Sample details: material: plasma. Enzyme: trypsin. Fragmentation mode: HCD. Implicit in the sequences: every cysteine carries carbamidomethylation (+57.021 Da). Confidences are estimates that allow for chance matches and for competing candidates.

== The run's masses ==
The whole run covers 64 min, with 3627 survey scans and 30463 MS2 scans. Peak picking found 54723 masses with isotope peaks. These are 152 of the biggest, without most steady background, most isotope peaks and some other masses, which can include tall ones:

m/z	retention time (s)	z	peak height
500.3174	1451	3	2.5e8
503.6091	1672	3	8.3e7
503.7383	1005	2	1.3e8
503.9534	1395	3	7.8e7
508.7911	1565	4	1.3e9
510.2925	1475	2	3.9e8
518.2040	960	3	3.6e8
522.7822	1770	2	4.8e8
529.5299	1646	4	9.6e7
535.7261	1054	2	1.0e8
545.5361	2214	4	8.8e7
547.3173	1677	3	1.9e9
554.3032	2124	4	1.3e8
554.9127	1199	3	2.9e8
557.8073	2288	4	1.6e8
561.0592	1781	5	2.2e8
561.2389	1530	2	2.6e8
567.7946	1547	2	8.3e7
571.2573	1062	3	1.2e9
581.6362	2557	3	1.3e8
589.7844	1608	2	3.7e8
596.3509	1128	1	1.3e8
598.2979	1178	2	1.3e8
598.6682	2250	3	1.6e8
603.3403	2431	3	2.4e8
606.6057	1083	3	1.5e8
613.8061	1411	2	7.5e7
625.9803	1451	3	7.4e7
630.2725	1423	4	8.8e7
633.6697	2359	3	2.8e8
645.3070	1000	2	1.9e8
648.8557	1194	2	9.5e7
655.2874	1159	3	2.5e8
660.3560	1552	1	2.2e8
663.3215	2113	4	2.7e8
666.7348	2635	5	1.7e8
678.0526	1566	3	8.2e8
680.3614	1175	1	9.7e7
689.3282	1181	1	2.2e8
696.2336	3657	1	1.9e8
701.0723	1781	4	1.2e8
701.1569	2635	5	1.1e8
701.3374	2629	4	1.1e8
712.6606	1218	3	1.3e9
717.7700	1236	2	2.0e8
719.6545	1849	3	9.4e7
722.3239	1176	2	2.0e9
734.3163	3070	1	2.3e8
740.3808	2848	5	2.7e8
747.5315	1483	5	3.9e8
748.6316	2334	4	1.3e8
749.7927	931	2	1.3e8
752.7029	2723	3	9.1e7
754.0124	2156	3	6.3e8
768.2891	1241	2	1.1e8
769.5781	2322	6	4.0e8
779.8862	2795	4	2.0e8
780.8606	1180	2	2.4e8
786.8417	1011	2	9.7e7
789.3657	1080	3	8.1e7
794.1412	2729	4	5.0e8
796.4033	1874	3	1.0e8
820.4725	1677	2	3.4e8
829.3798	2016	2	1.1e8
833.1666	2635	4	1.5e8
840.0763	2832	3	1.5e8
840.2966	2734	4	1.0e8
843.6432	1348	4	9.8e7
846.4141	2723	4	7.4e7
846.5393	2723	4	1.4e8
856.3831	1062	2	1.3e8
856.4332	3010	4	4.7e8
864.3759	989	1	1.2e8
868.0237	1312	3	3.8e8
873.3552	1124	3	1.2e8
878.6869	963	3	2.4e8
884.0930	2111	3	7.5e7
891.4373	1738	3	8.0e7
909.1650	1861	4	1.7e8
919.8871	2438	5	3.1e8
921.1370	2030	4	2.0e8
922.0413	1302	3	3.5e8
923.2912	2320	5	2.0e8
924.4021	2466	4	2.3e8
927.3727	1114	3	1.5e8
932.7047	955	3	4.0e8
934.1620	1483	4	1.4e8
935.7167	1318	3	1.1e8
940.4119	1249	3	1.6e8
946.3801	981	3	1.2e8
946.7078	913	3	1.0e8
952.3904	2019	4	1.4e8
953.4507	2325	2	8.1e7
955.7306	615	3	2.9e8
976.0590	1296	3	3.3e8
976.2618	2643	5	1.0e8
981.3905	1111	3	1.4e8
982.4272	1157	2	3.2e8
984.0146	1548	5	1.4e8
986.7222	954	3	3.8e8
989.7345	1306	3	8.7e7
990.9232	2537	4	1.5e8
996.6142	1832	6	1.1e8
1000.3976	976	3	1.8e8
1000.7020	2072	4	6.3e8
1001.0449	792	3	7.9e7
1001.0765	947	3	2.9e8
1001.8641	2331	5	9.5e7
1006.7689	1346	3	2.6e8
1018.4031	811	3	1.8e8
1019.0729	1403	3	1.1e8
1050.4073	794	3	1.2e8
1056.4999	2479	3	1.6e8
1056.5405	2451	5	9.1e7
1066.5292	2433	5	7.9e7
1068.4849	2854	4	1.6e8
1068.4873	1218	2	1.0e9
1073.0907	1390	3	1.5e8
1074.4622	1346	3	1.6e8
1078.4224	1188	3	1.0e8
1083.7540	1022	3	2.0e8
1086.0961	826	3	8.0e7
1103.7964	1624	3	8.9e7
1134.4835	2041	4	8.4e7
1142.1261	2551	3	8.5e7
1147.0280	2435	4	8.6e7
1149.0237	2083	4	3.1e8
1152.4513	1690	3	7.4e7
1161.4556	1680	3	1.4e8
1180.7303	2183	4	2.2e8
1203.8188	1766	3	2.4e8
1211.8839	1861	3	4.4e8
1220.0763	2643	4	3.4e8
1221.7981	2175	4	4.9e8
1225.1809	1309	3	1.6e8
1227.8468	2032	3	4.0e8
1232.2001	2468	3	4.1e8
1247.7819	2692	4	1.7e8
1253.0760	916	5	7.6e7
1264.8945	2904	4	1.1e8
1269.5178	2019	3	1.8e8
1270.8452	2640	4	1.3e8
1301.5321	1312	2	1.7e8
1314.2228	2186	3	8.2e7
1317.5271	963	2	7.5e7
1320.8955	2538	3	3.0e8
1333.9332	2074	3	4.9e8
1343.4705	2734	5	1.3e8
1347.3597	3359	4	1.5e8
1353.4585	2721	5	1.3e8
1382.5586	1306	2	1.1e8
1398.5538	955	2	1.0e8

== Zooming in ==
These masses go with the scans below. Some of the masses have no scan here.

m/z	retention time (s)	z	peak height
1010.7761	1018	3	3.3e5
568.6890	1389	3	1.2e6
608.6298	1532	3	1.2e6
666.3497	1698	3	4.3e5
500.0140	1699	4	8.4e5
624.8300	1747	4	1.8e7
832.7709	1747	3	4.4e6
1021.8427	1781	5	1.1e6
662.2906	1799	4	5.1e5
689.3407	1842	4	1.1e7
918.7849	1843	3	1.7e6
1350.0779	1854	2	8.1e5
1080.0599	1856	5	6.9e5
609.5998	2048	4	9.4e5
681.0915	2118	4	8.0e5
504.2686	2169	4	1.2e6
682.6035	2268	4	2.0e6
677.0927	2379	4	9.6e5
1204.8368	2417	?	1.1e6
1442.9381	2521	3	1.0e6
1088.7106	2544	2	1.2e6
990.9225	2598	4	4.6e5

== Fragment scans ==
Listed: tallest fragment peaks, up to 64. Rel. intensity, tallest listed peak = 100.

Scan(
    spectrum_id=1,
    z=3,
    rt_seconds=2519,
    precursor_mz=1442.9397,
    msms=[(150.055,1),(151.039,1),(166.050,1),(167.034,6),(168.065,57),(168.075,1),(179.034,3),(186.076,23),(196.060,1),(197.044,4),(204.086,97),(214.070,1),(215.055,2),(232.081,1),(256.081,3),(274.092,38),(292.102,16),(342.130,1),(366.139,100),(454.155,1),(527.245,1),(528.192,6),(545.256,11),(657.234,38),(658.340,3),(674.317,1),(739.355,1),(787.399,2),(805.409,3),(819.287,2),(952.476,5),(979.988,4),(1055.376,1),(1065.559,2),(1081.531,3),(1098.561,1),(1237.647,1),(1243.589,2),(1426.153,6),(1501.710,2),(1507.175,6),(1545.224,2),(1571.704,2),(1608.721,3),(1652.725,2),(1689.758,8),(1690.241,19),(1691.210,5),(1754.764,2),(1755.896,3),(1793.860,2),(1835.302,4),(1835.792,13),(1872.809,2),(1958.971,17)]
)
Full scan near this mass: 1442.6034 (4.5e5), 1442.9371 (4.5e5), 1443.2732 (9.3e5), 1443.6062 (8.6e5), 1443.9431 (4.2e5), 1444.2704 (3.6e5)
Putative peptide: YLGN[+2569.9046]ATAIFFLPDEGK via the M+1 peak
ID confidence: highly likely
Fragment matches: 168.065 [HexNAc-2H2O], 186.076 [HexNAc-H2O], 204.086 [HexNAc], 274.092 [NeuAc-H2O], 292.102 [NeuAc], 342.130 [int. PDE], 366.139 [HexHexNAc], 527.245 [y5-H2O], 528.192 [Hex2HexNAc], 545.256 [y5], 657.234 [HexHexNAcNeuAc], 658.340 [y6], 674.317 [b7-NH3], 787.399 [b8-NH3], 805.409 [y7], 952.476 [y8], 979.988 [Y1^2], 1065.559 [y9], 1081.531 [b10-NH3], 1098.561 [b10], 1237.647 [y11], 1243.589 [Y4^2], 1755.896 [Y0], 1958.971 [Y1]

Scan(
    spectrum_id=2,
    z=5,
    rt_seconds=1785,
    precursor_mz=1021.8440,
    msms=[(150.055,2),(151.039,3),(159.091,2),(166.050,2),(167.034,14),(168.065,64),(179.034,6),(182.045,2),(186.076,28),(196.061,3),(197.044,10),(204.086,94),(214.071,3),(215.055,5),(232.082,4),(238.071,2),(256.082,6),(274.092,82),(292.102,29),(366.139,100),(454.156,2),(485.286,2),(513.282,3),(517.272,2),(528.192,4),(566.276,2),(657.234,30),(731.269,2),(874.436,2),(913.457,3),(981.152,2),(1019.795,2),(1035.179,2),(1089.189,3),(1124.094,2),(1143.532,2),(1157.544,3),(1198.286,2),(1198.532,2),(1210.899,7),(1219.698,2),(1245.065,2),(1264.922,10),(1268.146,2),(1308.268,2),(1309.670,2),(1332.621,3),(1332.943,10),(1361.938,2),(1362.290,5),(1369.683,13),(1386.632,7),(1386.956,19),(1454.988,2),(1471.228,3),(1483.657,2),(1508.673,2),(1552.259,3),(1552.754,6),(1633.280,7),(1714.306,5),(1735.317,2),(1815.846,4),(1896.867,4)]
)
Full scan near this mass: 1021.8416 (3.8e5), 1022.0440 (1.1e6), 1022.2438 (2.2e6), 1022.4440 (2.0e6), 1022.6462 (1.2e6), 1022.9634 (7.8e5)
Putative peptide: no reliable match

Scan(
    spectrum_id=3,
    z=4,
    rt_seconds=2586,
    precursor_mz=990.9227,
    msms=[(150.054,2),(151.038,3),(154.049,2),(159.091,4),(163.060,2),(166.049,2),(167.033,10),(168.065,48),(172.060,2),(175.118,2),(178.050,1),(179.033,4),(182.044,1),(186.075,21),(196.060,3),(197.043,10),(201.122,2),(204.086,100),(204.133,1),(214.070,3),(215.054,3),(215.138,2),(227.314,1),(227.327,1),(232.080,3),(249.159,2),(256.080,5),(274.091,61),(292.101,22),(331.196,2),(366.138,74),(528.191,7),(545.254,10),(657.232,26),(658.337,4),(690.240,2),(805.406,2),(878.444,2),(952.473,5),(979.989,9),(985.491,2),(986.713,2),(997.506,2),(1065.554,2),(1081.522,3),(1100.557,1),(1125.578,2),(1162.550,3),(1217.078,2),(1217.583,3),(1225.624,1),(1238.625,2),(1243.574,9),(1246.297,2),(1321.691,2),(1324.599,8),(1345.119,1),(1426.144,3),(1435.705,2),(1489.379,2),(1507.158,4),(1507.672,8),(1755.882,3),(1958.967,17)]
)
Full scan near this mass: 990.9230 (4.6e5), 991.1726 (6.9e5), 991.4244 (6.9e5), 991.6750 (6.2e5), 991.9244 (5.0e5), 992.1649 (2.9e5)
Putative peptide: YLGN[+2204.7724]ATAIFFLPDEGK
ID confidence: highly likely
Fragment matches: 168.065 [HexNAc-2H2O], 186.075 [HexNAc-H2O], 204.086 [HexNAc], 204.133 [y2], 249.159 [a2], 274.091 [NeuAc-H2O], 292.101 [NeuAc], 366.138 [HexHexNAc], 528.191 [Hex2HexNAc], 545.254 [y5], 657.232 [HexHexNAcNeuAc], 658.337 [y6], 805.406 [y7], 878.444 [Y0^2], 952.473 [y8], 979.989 [Y1^2], 1065.554 [y9], 1081.522 [b10-NH3], 1162.550 [Y3^2], 1243.574 [Y4^2], 1324.599 [Y5^2], 1755.882 [Y0], 1958.967 [Y1]

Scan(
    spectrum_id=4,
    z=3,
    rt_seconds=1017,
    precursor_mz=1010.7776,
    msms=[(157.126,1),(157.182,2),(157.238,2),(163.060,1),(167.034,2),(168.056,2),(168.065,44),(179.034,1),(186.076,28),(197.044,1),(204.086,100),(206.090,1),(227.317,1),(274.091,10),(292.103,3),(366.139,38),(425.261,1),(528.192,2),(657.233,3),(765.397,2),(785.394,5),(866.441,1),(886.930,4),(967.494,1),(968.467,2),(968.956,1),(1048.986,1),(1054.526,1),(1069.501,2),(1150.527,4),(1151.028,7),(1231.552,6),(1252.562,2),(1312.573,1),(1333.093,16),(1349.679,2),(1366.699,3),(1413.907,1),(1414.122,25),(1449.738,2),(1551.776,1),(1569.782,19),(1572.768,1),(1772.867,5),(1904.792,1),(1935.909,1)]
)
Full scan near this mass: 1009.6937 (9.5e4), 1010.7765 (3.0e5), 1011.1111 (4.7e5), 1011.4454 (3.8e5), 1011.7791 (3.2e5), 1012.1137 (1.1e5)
Putative peptide: VVNSTTGPGEHLR with an N-glycan of about 1664 Da, composition not settled
ID confidence: highly likely
Fragment matches: 168.065 [HexNAc-2H2O], 186.076 [HexNAc-H2O], 204.086 [HexNAc], 366.139 [HexHexNAc], 425.261 [y3], 528.192 [Hex2HexNAc], 765.397 [y7], 785.394 [Y1^2], 866.441 [y8], 886.930 [Y2^2], 967.494 [y9], 1048.986 [Y4^2], 1054.526 [y10], 1366.699 [Y0], 1569.782 [Y1], 1772.867 [Y2]

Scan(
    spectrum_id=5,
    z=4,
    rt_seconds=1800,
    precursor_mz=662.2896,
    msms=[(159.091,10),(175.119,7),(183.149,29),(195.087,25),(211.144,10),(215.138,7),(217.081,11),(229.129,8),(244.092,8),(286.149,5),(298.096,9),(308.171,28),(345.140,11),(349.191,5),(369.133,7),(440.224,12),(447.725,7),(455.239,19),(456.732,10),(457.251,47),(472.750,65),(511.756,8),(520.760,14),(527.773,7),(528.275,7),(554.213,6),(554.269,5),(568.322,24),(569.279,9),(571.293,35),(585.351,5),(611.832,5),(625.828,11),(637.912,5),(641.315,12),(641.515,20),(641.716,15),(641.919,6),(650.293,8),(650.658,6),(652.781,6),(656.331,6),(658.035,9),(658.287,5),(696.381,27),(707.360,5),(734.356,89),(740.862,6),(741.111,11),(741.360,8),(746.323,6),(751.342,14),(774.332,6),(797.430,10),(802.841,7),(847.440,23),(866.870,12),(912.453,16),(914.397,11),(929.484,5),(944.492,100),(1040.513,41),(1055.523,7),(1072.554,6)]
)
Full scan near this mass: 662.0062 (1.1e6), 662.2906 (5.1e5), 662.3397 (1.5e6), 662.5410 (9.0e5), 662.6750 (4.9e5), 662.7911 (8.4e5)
Putative peptide: CHAANPNGRYYWGGQYTWDMAK
ID confidence: highly likely
Fragment matches: 159.091 [immonium W], 298.096 [b2], 349.191 [y3], 369.133 [b3], 554.213 [b5], 650.293 [y5], 652.781 [b11^2], 658.035 [p-NH3^4], 658.287 [p-NH3^4 M+1], 751.342 [y6], 774.332 [b13^2], 802.841 [b14^2], 866.870 [b15^2], 914.397 [y7]
Likely co-fragmented peptide: GHLFLQTDQPIYNPGQR, charge 3, m/z 662.01; its peaks: 175.119 [y1], 195.087 [b2], 308.171 [b3], 455.239 [b4], 457.251 [y4], 568.322 [b5], 571.293 [y5], 696.381 [b6], 734.356 [y6], 797.430 [b7], 847.440 [y7], 912.453 [b8], 944.492 [y8], 1040.513 [b9], 1072.554 [y9]

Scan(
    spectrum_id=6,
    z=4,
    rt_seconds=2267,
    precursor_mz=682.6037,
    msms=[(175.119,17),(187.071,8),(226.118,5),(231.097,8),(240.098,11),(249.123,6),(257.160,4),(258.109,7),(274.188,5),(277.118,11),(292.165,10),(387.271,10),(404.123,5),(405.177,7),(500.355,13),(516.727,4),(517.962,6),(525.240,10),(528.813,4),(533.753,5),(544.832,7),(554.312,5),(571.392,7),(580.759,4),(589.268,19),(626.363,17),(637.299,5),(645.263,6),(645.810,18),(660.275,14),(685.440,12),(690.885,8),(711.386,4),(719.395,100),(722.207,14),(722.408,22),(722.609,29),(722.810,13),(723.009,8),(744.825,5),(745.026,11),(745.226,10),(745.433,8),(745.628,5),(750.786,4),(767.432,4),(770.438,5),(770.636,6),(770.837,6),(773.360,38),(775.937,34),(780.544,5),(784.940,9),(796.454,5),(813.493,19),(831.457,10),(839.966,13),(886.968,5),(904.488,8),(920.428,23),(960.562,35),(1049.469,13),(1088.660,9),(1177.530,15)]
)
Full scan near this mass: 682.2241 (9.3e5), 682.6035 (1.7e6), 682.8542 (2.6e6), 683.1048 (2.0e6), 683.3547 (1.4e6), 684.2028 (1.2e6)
Putative peptide: ANSVTWNPHKM[+15.9949]MGVPLQCSALLVR via the M+2 peak
ID confidence: less likely
Alternative assignments: ANSVTWNPHKMM[+15.9949]GVPLQCSALLVR via the M+2 peak (less likely); ANSVTWNP[+15.9949]HKMMGVPLQCSALLVR via the M+2 peak (less likely); ANSVTWNPHKMMGVP[+15.9949]LQCSALLVR via the M+2 peak (less likely)
Fragment matches for the first candidate: 175.119 [y1], 257.160 [y2-NH3], 274.188 [y2], 387.271 [y3], 500.355 [y4], 571.392 [y5], 773.360 [b7]

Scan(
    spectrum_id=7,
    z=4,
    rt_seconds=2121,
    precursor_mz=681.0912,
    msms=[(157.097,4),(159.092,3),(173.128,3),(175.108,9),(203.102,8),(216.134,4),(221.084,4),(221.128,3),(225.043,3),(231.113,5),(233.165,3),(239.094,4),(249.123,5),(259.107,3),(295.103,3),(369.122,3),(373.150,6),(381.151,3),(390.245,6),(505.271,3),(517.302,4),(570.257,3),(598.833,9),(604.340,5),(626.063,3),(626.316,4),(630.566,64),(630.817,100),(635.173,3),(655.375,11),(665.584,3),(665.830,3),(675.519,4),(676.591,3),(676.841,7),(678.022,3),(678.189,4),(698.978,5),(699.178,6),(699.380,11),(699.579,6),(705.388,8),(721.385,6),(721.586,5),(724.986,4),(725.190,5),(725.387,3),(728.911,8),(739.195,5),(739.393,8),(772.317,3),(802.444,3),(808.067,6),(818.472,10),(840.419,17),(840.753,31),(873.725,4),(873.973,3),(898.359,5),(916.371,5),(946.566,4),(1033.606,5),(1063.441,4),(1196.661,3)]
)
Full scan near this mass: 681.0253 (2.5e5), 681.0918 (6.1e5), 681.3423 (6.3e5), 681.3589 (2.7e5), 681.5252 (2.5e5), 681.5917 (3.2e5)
Putative peptide: TTPPM[+15.9949]LDSDGSFFLYSKLTVDKSR
ID confidence: almost certain
Fragment matches: 175.108 [a2], 203.102 [b2], 390.245 [y3], 505.271 [y4], 517.302 [y9^2], 570.257 [int. PPM[+15.9949]LD], 598.833 [y10^2], 604.340 [y5], 630.566 [y22^4], 630.817 [y22^4 M+1], 655.375 [y11^2], 676.591 [p-H2O^4], 676.841 [p-H2O^4 M+1], 705.388 [y6], 728.911 [y12^2], 802.444 [y13^2], 808.067 [y21^3], 818.472 [y7], 840.419 [y22^3], 840.753 [y22^3 M+1], 946.566 [y8], 1033.606 [y9], 1196.661 [y10]

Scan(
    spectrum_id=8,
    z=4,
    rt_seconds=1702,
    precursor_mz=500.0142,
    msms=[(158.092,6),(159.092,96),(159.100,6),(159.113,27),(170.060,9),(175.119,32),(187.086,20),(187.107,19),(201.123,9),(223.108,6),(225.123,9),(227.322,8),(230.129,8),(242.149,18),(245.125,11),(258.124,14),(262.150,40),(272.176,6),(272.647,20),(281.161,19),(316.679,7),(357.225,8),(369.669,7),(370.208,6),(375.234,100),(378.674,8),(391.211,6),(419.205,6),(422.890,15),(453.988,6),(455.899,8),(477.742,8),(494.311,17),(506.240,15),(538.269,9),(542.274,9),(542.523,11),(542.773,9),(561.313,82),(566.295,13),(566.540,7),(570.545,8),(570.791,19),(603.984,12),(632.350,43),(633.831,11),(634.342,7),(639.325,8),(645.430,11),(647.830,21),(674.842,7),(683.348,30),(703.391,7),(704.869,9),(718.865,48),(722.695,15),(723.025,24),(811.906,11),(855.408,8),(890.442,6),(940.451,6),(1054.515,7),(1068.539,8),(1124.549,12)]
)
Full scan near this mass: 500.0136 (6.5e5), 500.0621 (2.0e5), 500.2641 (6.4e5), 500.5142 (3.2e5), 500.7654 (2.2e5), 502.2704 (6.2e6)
Putative peptide: IQQFRKADGSYAAWLSR
ID confidence: almost certain
Fragment matches: 158.092 [y1-NH3], 159.092 [immonium W], 175.119 [y1], 201.123 [int. LS], 225.123 [b2-NH3], 230.129 [int. AW-CO], 242.149 [b2], 245.125 [y2-NH3], 258.124 [int. AW], 262.150 [y2], 272.647 [y4-NH3^2], 281.161 [y4^2], 316.679 [y5^2], 357.225 [y3-H2O], 370.208 [b3], 375.234 [y3], 455.899 [b12^3], 561.313 [y4], 566.295 [b10^2], 632.350 [y5], 647.830 [b11^2], 683.348 [b12^2], 703.391 [y6], 718.865 [b13^2], 811.906 [b14^2]

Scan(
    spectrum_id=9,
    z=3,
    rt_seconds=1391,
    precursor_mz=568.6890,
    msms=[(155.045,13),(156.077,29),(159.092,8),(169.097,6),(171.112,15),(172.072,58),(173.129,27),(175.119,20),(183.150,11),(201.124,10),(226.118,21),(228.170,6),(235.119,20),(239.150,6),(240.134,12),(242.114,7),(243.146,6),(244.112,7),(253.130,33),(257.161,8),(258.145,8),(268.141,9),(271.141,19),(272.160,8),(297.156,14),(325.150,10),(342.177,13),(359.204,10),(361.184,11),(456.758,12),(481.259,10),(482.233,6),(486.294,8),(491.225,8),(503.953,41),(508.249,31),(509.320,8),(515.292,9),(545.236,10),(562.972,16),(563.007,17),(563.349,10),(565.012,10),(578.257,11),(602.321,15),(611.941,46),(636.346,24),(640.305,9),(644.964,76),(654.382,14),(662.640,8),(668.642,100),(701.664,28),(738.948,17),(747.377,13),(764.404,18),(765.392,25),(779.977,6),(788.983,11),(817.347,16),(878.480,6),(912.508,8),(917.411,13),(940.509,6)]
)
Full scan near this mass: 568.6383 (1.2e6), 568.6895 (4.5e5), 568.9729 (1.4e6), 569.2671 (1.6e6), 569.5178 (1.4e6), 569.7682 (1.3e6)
Putative peptide: KVIEKVQHIQLLQK
ID confidence: about even
Fragment matches: 228.170 [b2], 257.161 [y2-H2O], 258.145 [y2-NH3], 563.007 [p-NH3^3], 738.948 [y12^2], 779.977 [y13-NH3^2]

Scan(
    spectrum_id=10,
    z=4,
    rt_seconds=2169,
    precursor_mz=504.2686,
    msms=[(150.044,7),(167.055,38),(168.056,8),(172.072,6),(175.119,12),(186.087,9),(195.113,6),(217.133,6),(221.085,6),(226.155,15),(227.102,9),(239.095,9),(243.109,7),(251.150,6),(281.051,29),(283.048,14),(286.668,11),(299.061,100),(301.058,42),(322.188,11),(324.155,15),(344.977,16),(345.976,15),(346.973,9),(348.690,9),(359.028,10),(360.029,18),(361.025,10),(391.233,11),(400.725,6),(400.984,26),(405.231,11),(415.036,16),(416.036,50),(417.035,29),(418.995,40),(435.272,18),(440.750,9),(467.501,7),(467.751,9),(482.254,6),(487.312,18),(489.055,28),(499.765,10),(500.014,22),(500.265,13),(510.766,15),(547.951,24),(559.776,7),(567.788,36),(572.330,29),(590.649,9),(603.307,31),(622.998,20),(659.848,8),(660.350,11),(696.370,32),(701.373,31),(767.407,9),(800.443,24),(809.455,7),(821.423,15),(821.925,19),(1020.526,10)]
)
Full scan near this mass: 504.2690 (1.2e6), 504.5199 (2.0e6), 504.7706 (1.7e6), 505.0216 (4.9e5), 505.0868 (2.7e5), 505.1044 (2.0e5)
Putative peptide: FPKPPEIANGYVEHLFR
ID confidence: almost certain
Fragment matches: 175.119 [y1], 217.133 [a2], 243.109 [int. ANG], 286.668 [y4^2], 322.188 [y2], 324.155 [int. PPE], 348.690 [b6^2], 400.725 [y6^2], 405.231 [b7^2], 435.272 [y3], 440.750 [b8^2], 467.501 [y16^4], 467.751 [y16^4 M+1], 482.254 [y7^2], 499.765 [p-H2O^4], 500.014 [p-NH3^4], 500.265 [p-NH3^4 M+1], 510.766 [y8^2], 547.951 [y14^3], 567.788 [y9^2], 572.330 [y4], 590.649 [y15^3], 603.307 [y10^2], 622.998 [y16^3], 659.848 [y11^2], 660.350 [y11^2 M+1], 696.370 [b6], 701.373 [y5], 800.443 [y6], 809.455 [b7], 821.423 [y14^2], 821.925 [y14^2 M+1], 1020.526 [y8]

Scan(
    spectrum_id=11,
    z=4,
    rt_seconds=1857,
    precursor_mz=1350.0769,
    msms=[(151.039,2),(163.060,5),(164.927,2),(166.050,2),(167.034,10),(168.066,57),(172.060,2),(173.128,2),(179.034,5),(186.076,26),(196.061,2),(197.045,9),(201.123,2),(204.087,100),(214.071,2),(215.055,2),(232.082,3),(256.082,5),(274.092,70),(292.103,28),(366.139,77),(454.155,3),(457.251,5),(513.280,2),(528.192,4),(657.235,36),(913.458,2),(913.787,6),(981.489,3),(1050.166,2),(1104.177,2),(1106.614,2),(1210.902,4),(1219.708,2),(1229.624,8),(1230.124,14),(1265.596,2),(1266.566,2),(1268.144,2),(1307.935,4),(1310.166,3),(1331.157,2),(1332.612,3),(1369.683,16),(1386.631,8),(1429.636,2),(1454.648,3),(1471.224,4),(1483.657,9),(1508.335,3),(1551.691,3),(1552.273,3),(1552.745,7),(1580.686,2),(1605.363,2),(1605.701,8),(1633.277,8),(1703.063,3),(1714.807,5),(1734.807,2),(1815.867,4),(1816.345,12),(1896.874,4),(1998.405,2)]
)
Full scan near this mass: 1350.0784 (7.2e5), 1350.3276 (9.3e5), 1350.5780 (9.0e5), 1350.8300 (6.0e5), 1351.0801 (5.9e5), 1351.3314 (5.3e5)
Putative peptide: no reliable match

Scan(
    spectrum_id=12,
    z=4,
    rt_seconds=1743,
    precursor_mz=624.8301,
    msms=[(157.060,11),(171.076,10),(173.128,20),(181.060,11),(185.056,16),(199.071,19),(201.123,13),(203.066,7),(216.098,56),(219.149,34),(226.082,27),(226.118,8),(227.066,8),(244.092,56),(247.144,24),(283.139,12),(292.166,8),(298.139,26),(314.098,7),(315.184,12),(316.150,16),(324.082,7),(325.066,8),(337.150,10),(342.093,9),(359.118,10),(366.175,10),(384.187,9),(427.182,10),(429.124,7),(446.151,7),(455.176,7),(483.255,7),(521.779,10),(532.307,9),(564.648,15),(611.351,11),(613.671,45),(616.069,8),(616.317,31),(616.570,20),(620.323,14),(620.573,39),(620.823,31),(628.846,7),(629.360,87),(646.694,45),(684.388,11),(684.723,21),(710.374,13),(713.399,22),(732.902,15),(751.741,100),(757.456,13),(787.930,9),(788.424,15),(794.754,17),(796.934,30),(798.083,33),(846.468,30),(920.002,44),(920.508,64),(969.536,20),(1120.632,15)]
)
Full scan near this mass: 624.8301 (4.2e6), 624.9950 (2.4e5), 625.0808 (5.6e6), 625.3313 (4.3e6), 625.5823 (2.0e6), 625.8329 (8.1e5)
Putative peptide: NEDSLVFVQTDKSIYKPGQTVK
ID confidence: almost certain
Fragment matches: 173.128 [int. SL-CO], 185.056 [int. DS-H2O], 201.123 [int. SL], 203.066 [int. DS], 216.098 [a2], 219.149 [int. VF-CO], 226.082 [b2-H2O], 227.066 [b2-NH3], 244.092 [b2], 247.144 [int. VF], 283.139 [int. PGQ], 292.166 [int. YK], 298.139 [int. DSL-H2O], 315.184 [y6^2], 316.150 [int. DSL], 342.093 [b3-NH3], 359.118 [b3], 384.187 [int. PGQT], 429.124 [b4-NH3], 446.151 [b4], 483.255 [int. PGQTV], 532.307 [y5], 564.648 [y15^3], 611.351 [y6-H2O], 613.671 [y16^3], 620.323 [p-H2O^4], 620.573 [p-NH3^4], 620.823 [p-NH3^4 M+1], 629.360 [y6], 646.694 [y17^3], 684.388 [y18^3], 684.723 [y18^3 M+1], 713.399 [y19^3], 732.902 [y13^2], 751.741 [y20^3], 757.456 [y7], 787.930 [y14-H2O^2], 788.424 [y14-NH3^2], 794.754 [y21^3], 796.934 [y14^2], 846.468 [y15^2], 920.002 [y16^2], 920.508 [y16^2 M+1], 969.536 [y17^2], 1120.632 [y10]

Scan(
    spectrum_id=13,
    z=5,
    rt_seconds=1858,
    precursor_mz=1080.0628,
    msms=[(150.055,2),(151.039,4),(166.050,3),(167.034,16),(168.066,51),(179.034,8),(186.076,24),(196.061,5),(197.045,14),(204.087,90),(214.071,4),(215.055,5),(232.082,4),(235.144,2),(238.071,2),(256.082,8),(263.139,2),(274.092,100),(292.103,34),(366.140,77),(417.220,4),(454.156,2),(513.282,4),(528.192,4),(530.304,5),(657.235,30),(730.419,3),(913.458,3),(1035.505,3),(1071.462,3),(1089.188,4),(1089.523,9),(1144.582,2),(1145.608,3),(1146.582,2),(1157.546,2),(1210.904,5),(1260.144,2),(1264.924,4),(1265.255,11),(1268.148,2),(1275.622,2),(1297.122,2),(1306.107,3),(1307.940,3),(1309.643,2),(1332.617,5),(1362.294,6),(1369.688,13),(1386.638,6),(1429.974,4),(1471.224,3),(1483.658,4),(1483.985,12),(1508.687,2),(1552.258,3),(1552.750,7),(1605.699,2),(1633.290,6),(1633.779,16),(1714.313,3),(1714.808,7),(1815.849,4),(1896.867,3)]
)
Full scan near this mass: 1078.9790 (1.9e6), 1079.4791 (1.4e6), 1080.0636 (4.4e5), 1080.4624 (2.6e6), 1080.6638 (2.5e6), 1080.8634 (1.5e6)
Putative peptide: not identified

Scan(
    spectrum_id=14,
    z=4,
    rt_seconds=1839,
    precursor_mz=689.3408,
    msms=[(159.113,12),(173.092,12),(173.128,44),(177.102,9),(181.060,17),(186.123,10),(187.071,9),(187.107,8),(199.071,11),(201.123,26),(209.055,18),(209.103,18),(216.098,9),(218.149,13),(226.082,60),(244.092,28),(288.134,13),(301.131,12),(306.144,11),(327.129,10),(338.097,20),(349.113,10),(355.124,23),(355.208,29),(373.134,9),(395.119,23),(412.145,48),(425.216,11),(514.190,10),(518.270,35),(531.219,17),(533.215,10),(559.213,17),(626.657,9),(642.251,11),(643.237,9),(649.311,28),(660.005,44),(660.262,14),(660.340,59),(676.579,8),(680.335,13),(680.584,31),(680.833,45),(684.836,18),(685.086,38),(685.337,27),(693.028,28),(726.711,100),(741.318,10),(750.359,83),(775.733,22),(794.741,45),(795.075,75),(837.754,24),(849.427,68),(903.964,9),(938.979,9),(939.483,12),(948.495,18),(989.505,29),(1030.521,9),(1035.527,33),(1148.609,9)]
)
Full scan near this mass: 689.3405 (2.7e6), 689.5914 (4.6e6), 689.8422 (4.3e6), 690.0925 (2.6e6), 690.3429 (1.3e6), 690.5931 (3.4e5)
Putative peptide: ENEGFTVTAEGKGQGTLSVVTMYHAK
ID confidence: almost certain
Fragment matches: 159.113 [int. SV-CO], 173.092 [int. TA], 186.123 [int. GK], 187.071 [int. EG], 187.107 [int. SV], 201.123 [y2-NH3], 209.103 [int. HA], 216.098 [a2], 218.149 [y2], 226.082 [b2-H2O], 244.092 [b2], 288.134 [int. GFT-H2O], 301.131 [int. YH], 306.144 [int. GFT], 355.124 [b3-H2O], 355.208 [y3], 373.134 [b3], 412.145 [b4-H2O], 425.216 [y7^2], 518.270 [y4], 533.215 [int. TMYH], 559.213 [b5-H2O], 649.311 [y5], 660.005 [y19^3], 660.262 [b6-H2O], 660.340 [y19^3 M+1], 684.836 [p-H2O^4], 685.086 [p-NH3^4], 685.337 [p-NH3^4 M+1], 693.028 [y20^3], 726.711 [y21^3], 750.359 [y6], 775.733 [y22^3], 794.741 [y23^3], 795.075 [y23^3 M+1], 837.754 [y24^3], 849.427 [y7], 938.979 [y18^2], 939.483 [y18^2 M+1], 948.495 [y8], 989.505 [y19^2], 1030.521 [y20-NH3^2], 1035.527 [y9], 1148.609 [y10]

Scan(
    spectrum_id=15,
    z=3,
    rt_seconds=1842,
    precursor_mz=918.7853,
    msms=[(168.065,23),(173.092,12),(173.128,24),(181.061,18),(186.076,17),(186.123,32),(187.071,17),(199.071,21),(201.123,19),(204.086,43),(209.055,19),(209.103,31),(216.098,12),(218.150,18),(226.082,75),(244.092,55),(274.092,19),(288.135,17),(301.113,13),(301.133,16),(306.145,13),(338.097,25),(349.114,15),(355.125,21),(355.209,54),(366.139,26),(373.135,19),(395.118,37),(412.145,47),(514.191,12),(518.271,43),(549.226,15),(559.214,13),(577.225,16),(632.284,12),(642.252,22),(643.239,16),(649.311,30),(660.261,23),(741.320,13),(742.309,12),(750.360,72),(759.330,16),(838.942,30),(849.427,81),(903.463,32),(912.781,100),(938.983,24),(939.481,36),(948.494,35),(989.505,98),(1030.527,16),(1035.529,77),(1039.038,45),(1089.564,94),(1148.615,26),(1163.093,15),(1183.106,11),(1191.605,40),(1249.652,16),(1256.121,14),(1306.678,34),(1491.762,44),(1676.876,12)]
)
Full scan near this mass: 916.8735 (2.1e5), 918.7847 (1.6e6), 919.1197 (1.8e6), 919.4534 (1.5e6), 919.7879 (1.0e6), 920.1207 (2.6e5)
The same neutral mass as scan 14, in a different charge state and at about the same time. Recurring here: that scan's y5, y6, y7, y8, y9, y10, y18^2 and y19^2.
Putative peptide: ENEGFTVTAEGKGQGTLSVVTMYHAK
ID confidence: almost certain
Fragment matches: 173.092 [int. TA], 186.123 [int. GK], 187.071 [int. EG], 201.123 [y2-NH3], 209.103 [int. HA], 216.098 [a2], 218.150 [y2], 226.082 [b2-H2O], 244.092 [b2], 288.135 [int. GFT-H2O], 301.113 [int. NEG], 306.145 [int. GFT], 355.125 [b3-H2O], 355.209 [y3], 373.135 [b3], 412.145 [b4-H2O], 518.271 [y4], 549.226 [a5], 559.214 [b5-H2O], 577.225 [b5], 649.311 [y5], 660.261 [b6-H2O], 750.360 [y6], 759.330 [b7-H2O], 838.942 [y16^2], 849.427 [y7], 903.463 [y17^2], 912.781 [p-H2O^3], 938.983 [y18^2], 939.481 [y18^2 M+1], 948.494 [y8], 989.505 [y19^2], 1030.527 [y20-NH3^2], 1035.529 [y9], 1039.038 [y20^2], 1089.564 [y21^2], 1148.615 [y10], 1163.093 [y22^2], 1191.605 [y23^2], 1249.652 [y11], 1256.121 [y24^2], 1306.678 [y12], 1491.762 [y14], 1676.876 [y16]

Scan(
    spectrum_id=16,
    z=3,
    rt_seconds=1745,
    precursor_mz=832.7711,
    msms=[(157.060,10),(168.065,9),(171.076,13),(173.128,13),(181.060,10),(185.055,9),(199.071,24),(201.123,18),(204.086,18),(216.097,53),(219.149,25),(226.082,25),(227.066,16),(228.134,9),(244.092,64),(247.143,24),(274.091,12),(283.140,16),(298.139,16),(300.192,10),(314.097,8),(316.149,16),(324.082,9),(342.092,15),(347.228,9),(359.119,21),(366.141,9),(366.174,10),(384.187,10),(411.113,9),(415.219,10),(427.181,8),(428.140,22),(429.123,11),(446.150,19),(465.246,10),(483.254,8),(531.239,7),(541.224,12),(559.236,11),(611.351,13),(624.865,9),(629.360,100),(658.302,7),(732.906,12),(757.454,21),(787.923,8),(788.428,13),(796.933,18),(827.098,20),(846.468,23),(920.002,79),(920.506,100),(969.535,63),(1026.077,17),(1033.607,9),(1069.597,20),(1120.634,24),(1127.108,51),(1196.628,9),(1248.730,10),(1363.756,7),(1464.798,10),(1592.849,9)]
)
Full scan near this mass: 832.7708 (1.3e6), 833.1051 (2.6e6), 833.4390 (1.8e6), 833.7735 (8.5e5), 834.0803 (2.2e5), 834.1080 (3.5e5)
The same neutral mass as scan 12, at another charge and at about the same time. Recurring here: that scan's y6, y7, y10, y13^2, y14^2, y15^2, y16^2 and y17^2.
Putative peptide: NEDSLVFVQTDKSIYKPGQTVK
ID confidence: almost certain
Fragment matches: 173.128 [int. SL-CO], 201.123 [int. SL], 216.097 [a2], 219.149 [int. VF-CO], 226.082 [b2-H2O], 227.066 [b2-NH3], 228.134 [int. VQ], 244.092 [b2], 247.143 [int. VF], 283.140 [int. PGQ], 298.139 [int. DSL-H2O], 300.192 [int. SLV], 316.149 [int. DSL], 342.092 [b3-NH3], 347.228 [y3], 359.119 [b3], 384.187 [int. PGQT], 415.219 [int. DSLV], 428.140 [b4-H2O], 429.123 [b4-NH3], 446.150 [b4], 483.254 [int. PGQTV], 531.239 [a5], 541.224 [b5-H2O], 559.236 [b5], 611.351 [y6-H2O], 624.865 [y11^2], 629.360 [y6], 658.302 [b6], 732.906 [y13^2], 757.454 [y7], 787.923 [y14-H2O^2], 788.428 [y14-NH3^2], 796.933 [y14^2], 827.098 [p-NH3^3], 846.468 [y15^2], 920.002 [y16^2], 920.506 [y16^2 M+1], 969.535 [y17^2], 1026.077 [y18^2], 1033.607 [y9], 1069.597 [y19^2], 1120.634 [y10], 1127.108 [y20^2], 1248.730 [y11], 1363.756 [y12], 1464.798 [y13], 1592.849 [y14]

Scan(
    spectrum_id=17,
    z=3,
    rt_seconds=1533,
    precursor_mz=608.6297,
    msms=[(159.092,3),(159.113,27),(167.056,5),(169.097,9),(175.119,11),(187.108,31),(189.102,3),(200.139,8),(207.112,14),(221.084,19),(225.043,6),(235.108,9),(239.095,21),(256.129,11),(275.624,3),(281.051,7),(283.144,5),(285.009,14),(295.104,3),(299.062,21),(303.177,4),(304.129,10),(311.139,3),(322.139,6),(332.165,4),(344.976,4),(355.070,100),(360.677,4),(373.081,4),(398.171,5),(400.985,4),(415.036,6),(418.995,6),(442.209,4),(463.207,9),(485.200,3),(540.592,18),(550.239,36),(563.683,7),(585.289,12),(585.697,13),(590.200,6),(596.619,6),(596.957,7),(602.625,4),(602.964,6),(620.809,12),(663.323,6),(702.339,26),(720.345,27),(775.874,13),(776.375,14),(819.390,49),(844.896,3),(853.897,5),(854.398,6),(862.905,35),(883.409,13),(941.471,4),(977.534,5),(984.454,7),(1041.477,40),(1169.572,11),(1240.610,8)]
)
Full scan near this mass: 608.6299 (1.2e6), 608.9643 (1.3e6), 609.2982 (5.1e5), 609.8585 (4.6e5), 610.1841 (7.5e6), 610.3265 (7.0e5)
Putative peptide: VSSFYAKGTYGLSCQR
ID confidence: almost certain
Fragment matches: 159.113 [a2], 169.097 [b2-H2O], 175.119 [y1], 187.108 [b2], 200.139 [int. AK], 207.112 [int. SF-CO], 235.108 [int. SF], 256.129 [b3-H2O], 275.624 [y4^2], 283.144 [int. FY-CO], 303.177 [y2], 304.129 [int. SSF-H2O], 311.139 [int. FY], 322.139 [int. SSF], 332.165 [y5^2], 360.677 [y6^2], 398.171 [int. SFY], 442.209 [y7^2], 463.207 [y3], 485.200 [int. SSFY], 550.239 [y4], 585.289 [y10^2], 602.625 [p-H2O^3], 602.964 [p-H2O^3 M+1], 620.809 [y11^2], 663.323 [y5], 702.339 [y12^2], 720.345 [y6], 775.874 [y13^2], 776.375 [y13^2 M+1], 819.390 [y14^2], 853.897 [y15-H2O^2], 854.398 [y15-NH3^2], 862.905 [y15^2], 883.409 [y7], 941.471 [b9], 984.454 [y8], 1041.477 [y9], 1169.572 [y10], 1240.610 [y11]

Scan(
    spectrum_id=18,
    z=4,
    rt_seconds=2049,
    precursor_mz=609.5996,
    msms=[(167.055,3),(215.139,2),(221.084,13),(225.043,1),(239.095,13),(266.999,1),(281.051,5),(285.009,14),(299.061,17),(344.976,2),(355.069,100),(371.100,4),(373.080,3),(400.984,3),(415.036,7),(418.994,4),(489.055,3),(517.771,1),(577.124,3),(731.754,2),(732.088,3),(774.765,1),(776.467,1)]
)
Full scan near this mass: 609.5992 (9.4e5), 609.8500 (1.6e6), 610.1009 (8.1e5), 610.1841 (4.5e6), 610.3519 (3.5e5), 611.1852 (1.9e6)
Putative peptide: IEGDHGARVVLVAVDKGVFVLNK
ID confidence: about even
Fragment matches: 215.139 [a2], 517.771 [b10^2], 731.754 [y21^3], 732.088 [y21^3 M+1], 774.765 [y22^3], 776.467 [y7]

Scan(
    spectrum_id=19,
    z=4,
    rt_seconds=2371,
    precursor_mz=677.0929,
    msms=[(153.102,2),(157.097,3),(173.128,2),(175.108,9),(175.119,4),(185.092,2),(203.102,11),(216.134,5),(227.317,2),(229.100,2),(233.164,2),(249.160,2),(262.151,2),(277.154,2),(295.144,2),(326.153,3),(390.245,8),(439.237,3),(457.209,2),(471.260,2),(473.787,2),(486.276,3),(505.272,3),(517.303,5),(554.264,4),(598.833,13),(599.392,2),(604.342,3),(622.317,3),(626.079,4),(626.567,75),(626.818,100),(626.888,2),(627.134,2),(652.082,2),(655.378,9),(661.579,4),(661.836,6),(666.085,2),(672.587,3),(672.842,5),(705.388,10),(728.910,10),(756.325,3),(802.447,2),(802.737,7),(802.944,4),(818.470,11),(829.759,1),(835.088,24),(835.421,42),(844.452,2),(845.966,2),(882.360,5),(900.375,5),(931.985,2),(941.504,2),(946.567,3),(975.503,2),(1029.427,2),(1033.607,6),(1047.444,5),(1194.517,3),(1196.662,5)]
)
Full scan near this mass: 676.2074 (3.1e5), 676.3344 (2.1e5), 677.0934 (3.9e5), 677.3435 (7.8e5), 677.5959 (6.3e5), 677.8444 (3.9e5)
Against scan 7, this peptide measures about 15.99 Da lighter. Recurring here: that scan's y8, y9, y9^2, y10, y10^2, y11^2, y12^2 and y13^2. Moved by the same mass, divided by the ion's charge: that scan's y21^3 to 802.737, y22^3 to 835.088, y22^4 to 626.567.
Putative peptide: TTPPMLDSDGSFFLYSKLTVDKSR
ID confidence: almost certain
Fragment matches: 175.108 [a2], 175.119 [y1], 185.092 [b2-H2O], 203.102 [b2], 262.151 [y2], 326.153 [int. PPM], 390.245 [y3], 439.237 [int. PPML], 457.209 [int. PMLD], 473.787 [y8^2], 486.276 [y12^3], 505.272 [y4], 517.303 [y9^2], 554.264 [int. PPMLD], 598.833 [y10^2], 604.342 [y5], 626.567 [y22^4], 626.818 [y22^4 M+1], 655.378 [y11^2], 672.587 [p-H2O^4], 672.842 [p-H2O^4 M+1], 705.388 [y6], 728.910 [y12^2], 802.447 [y13^2], 802.737 [y21^3], 818.470 [y7], 835.088 [y22^3], 835.421 [y22^3 M+1], 845.966 [y14^2], 931.985 [y16^2], 946.567 [y8], 975.503 [y17^2], 1033.607 [y9], 1196.662 [y10]

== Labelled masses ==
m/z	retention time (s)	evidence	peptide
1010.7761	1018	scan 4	VVNSTTGPGEHLR, glycosylated (about 1664 Da of glycan, composition uncertain)
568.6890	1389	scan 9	KVIEKVQHIQLLQK (uncertain)
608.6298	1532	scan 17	VSSFYAKGTYGLSCQR
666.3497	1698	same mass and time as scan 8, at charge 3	IQQFRKADGSYAAWLSR
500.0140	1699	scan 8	IQQFRKADGSYAAWLSR
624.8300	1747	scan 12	NEDSLVFVQTDKSIYKPGQTVK
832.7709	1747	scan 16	NEDSLVFVQTDKSIYKPGQTVK
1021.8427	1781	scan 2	unknown
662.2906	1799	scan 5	CHAANPNGRYYWGGQYTWDMAK
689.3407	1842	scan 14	ENEGFTVTAEGKGQGTLSVVTMYHAK
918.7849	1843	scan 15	ENEGFTVTAEGKGQGTLSVVTMYHAK
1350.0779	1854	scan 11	unknown
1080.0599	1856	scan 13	unknown
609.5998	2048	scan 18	IEGDHGARVVLVAVDKGVFVLNK (uncertain)
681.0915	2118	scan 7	TTPPM[+15.9949]LDSDGSFFLYSKLTVDKSR
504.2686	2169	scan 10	FPKPPEIANGYVEHLFR
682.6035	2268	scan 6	ANSVTWNPHKM[+15.9949]MGVPLQCSALLVR via the M+2 peak (only a guess)
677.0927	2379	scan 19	TTPPMLDSDGSFFLYSKLTVDKSR
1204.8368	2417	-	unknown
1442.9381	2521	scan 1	YLGN[+2569.9046]ATAIFFLPDEGK via the M+1 peak
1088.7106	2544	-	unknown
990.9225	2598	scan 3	YLGN[+2204.7724]ATAIFFLPDEGK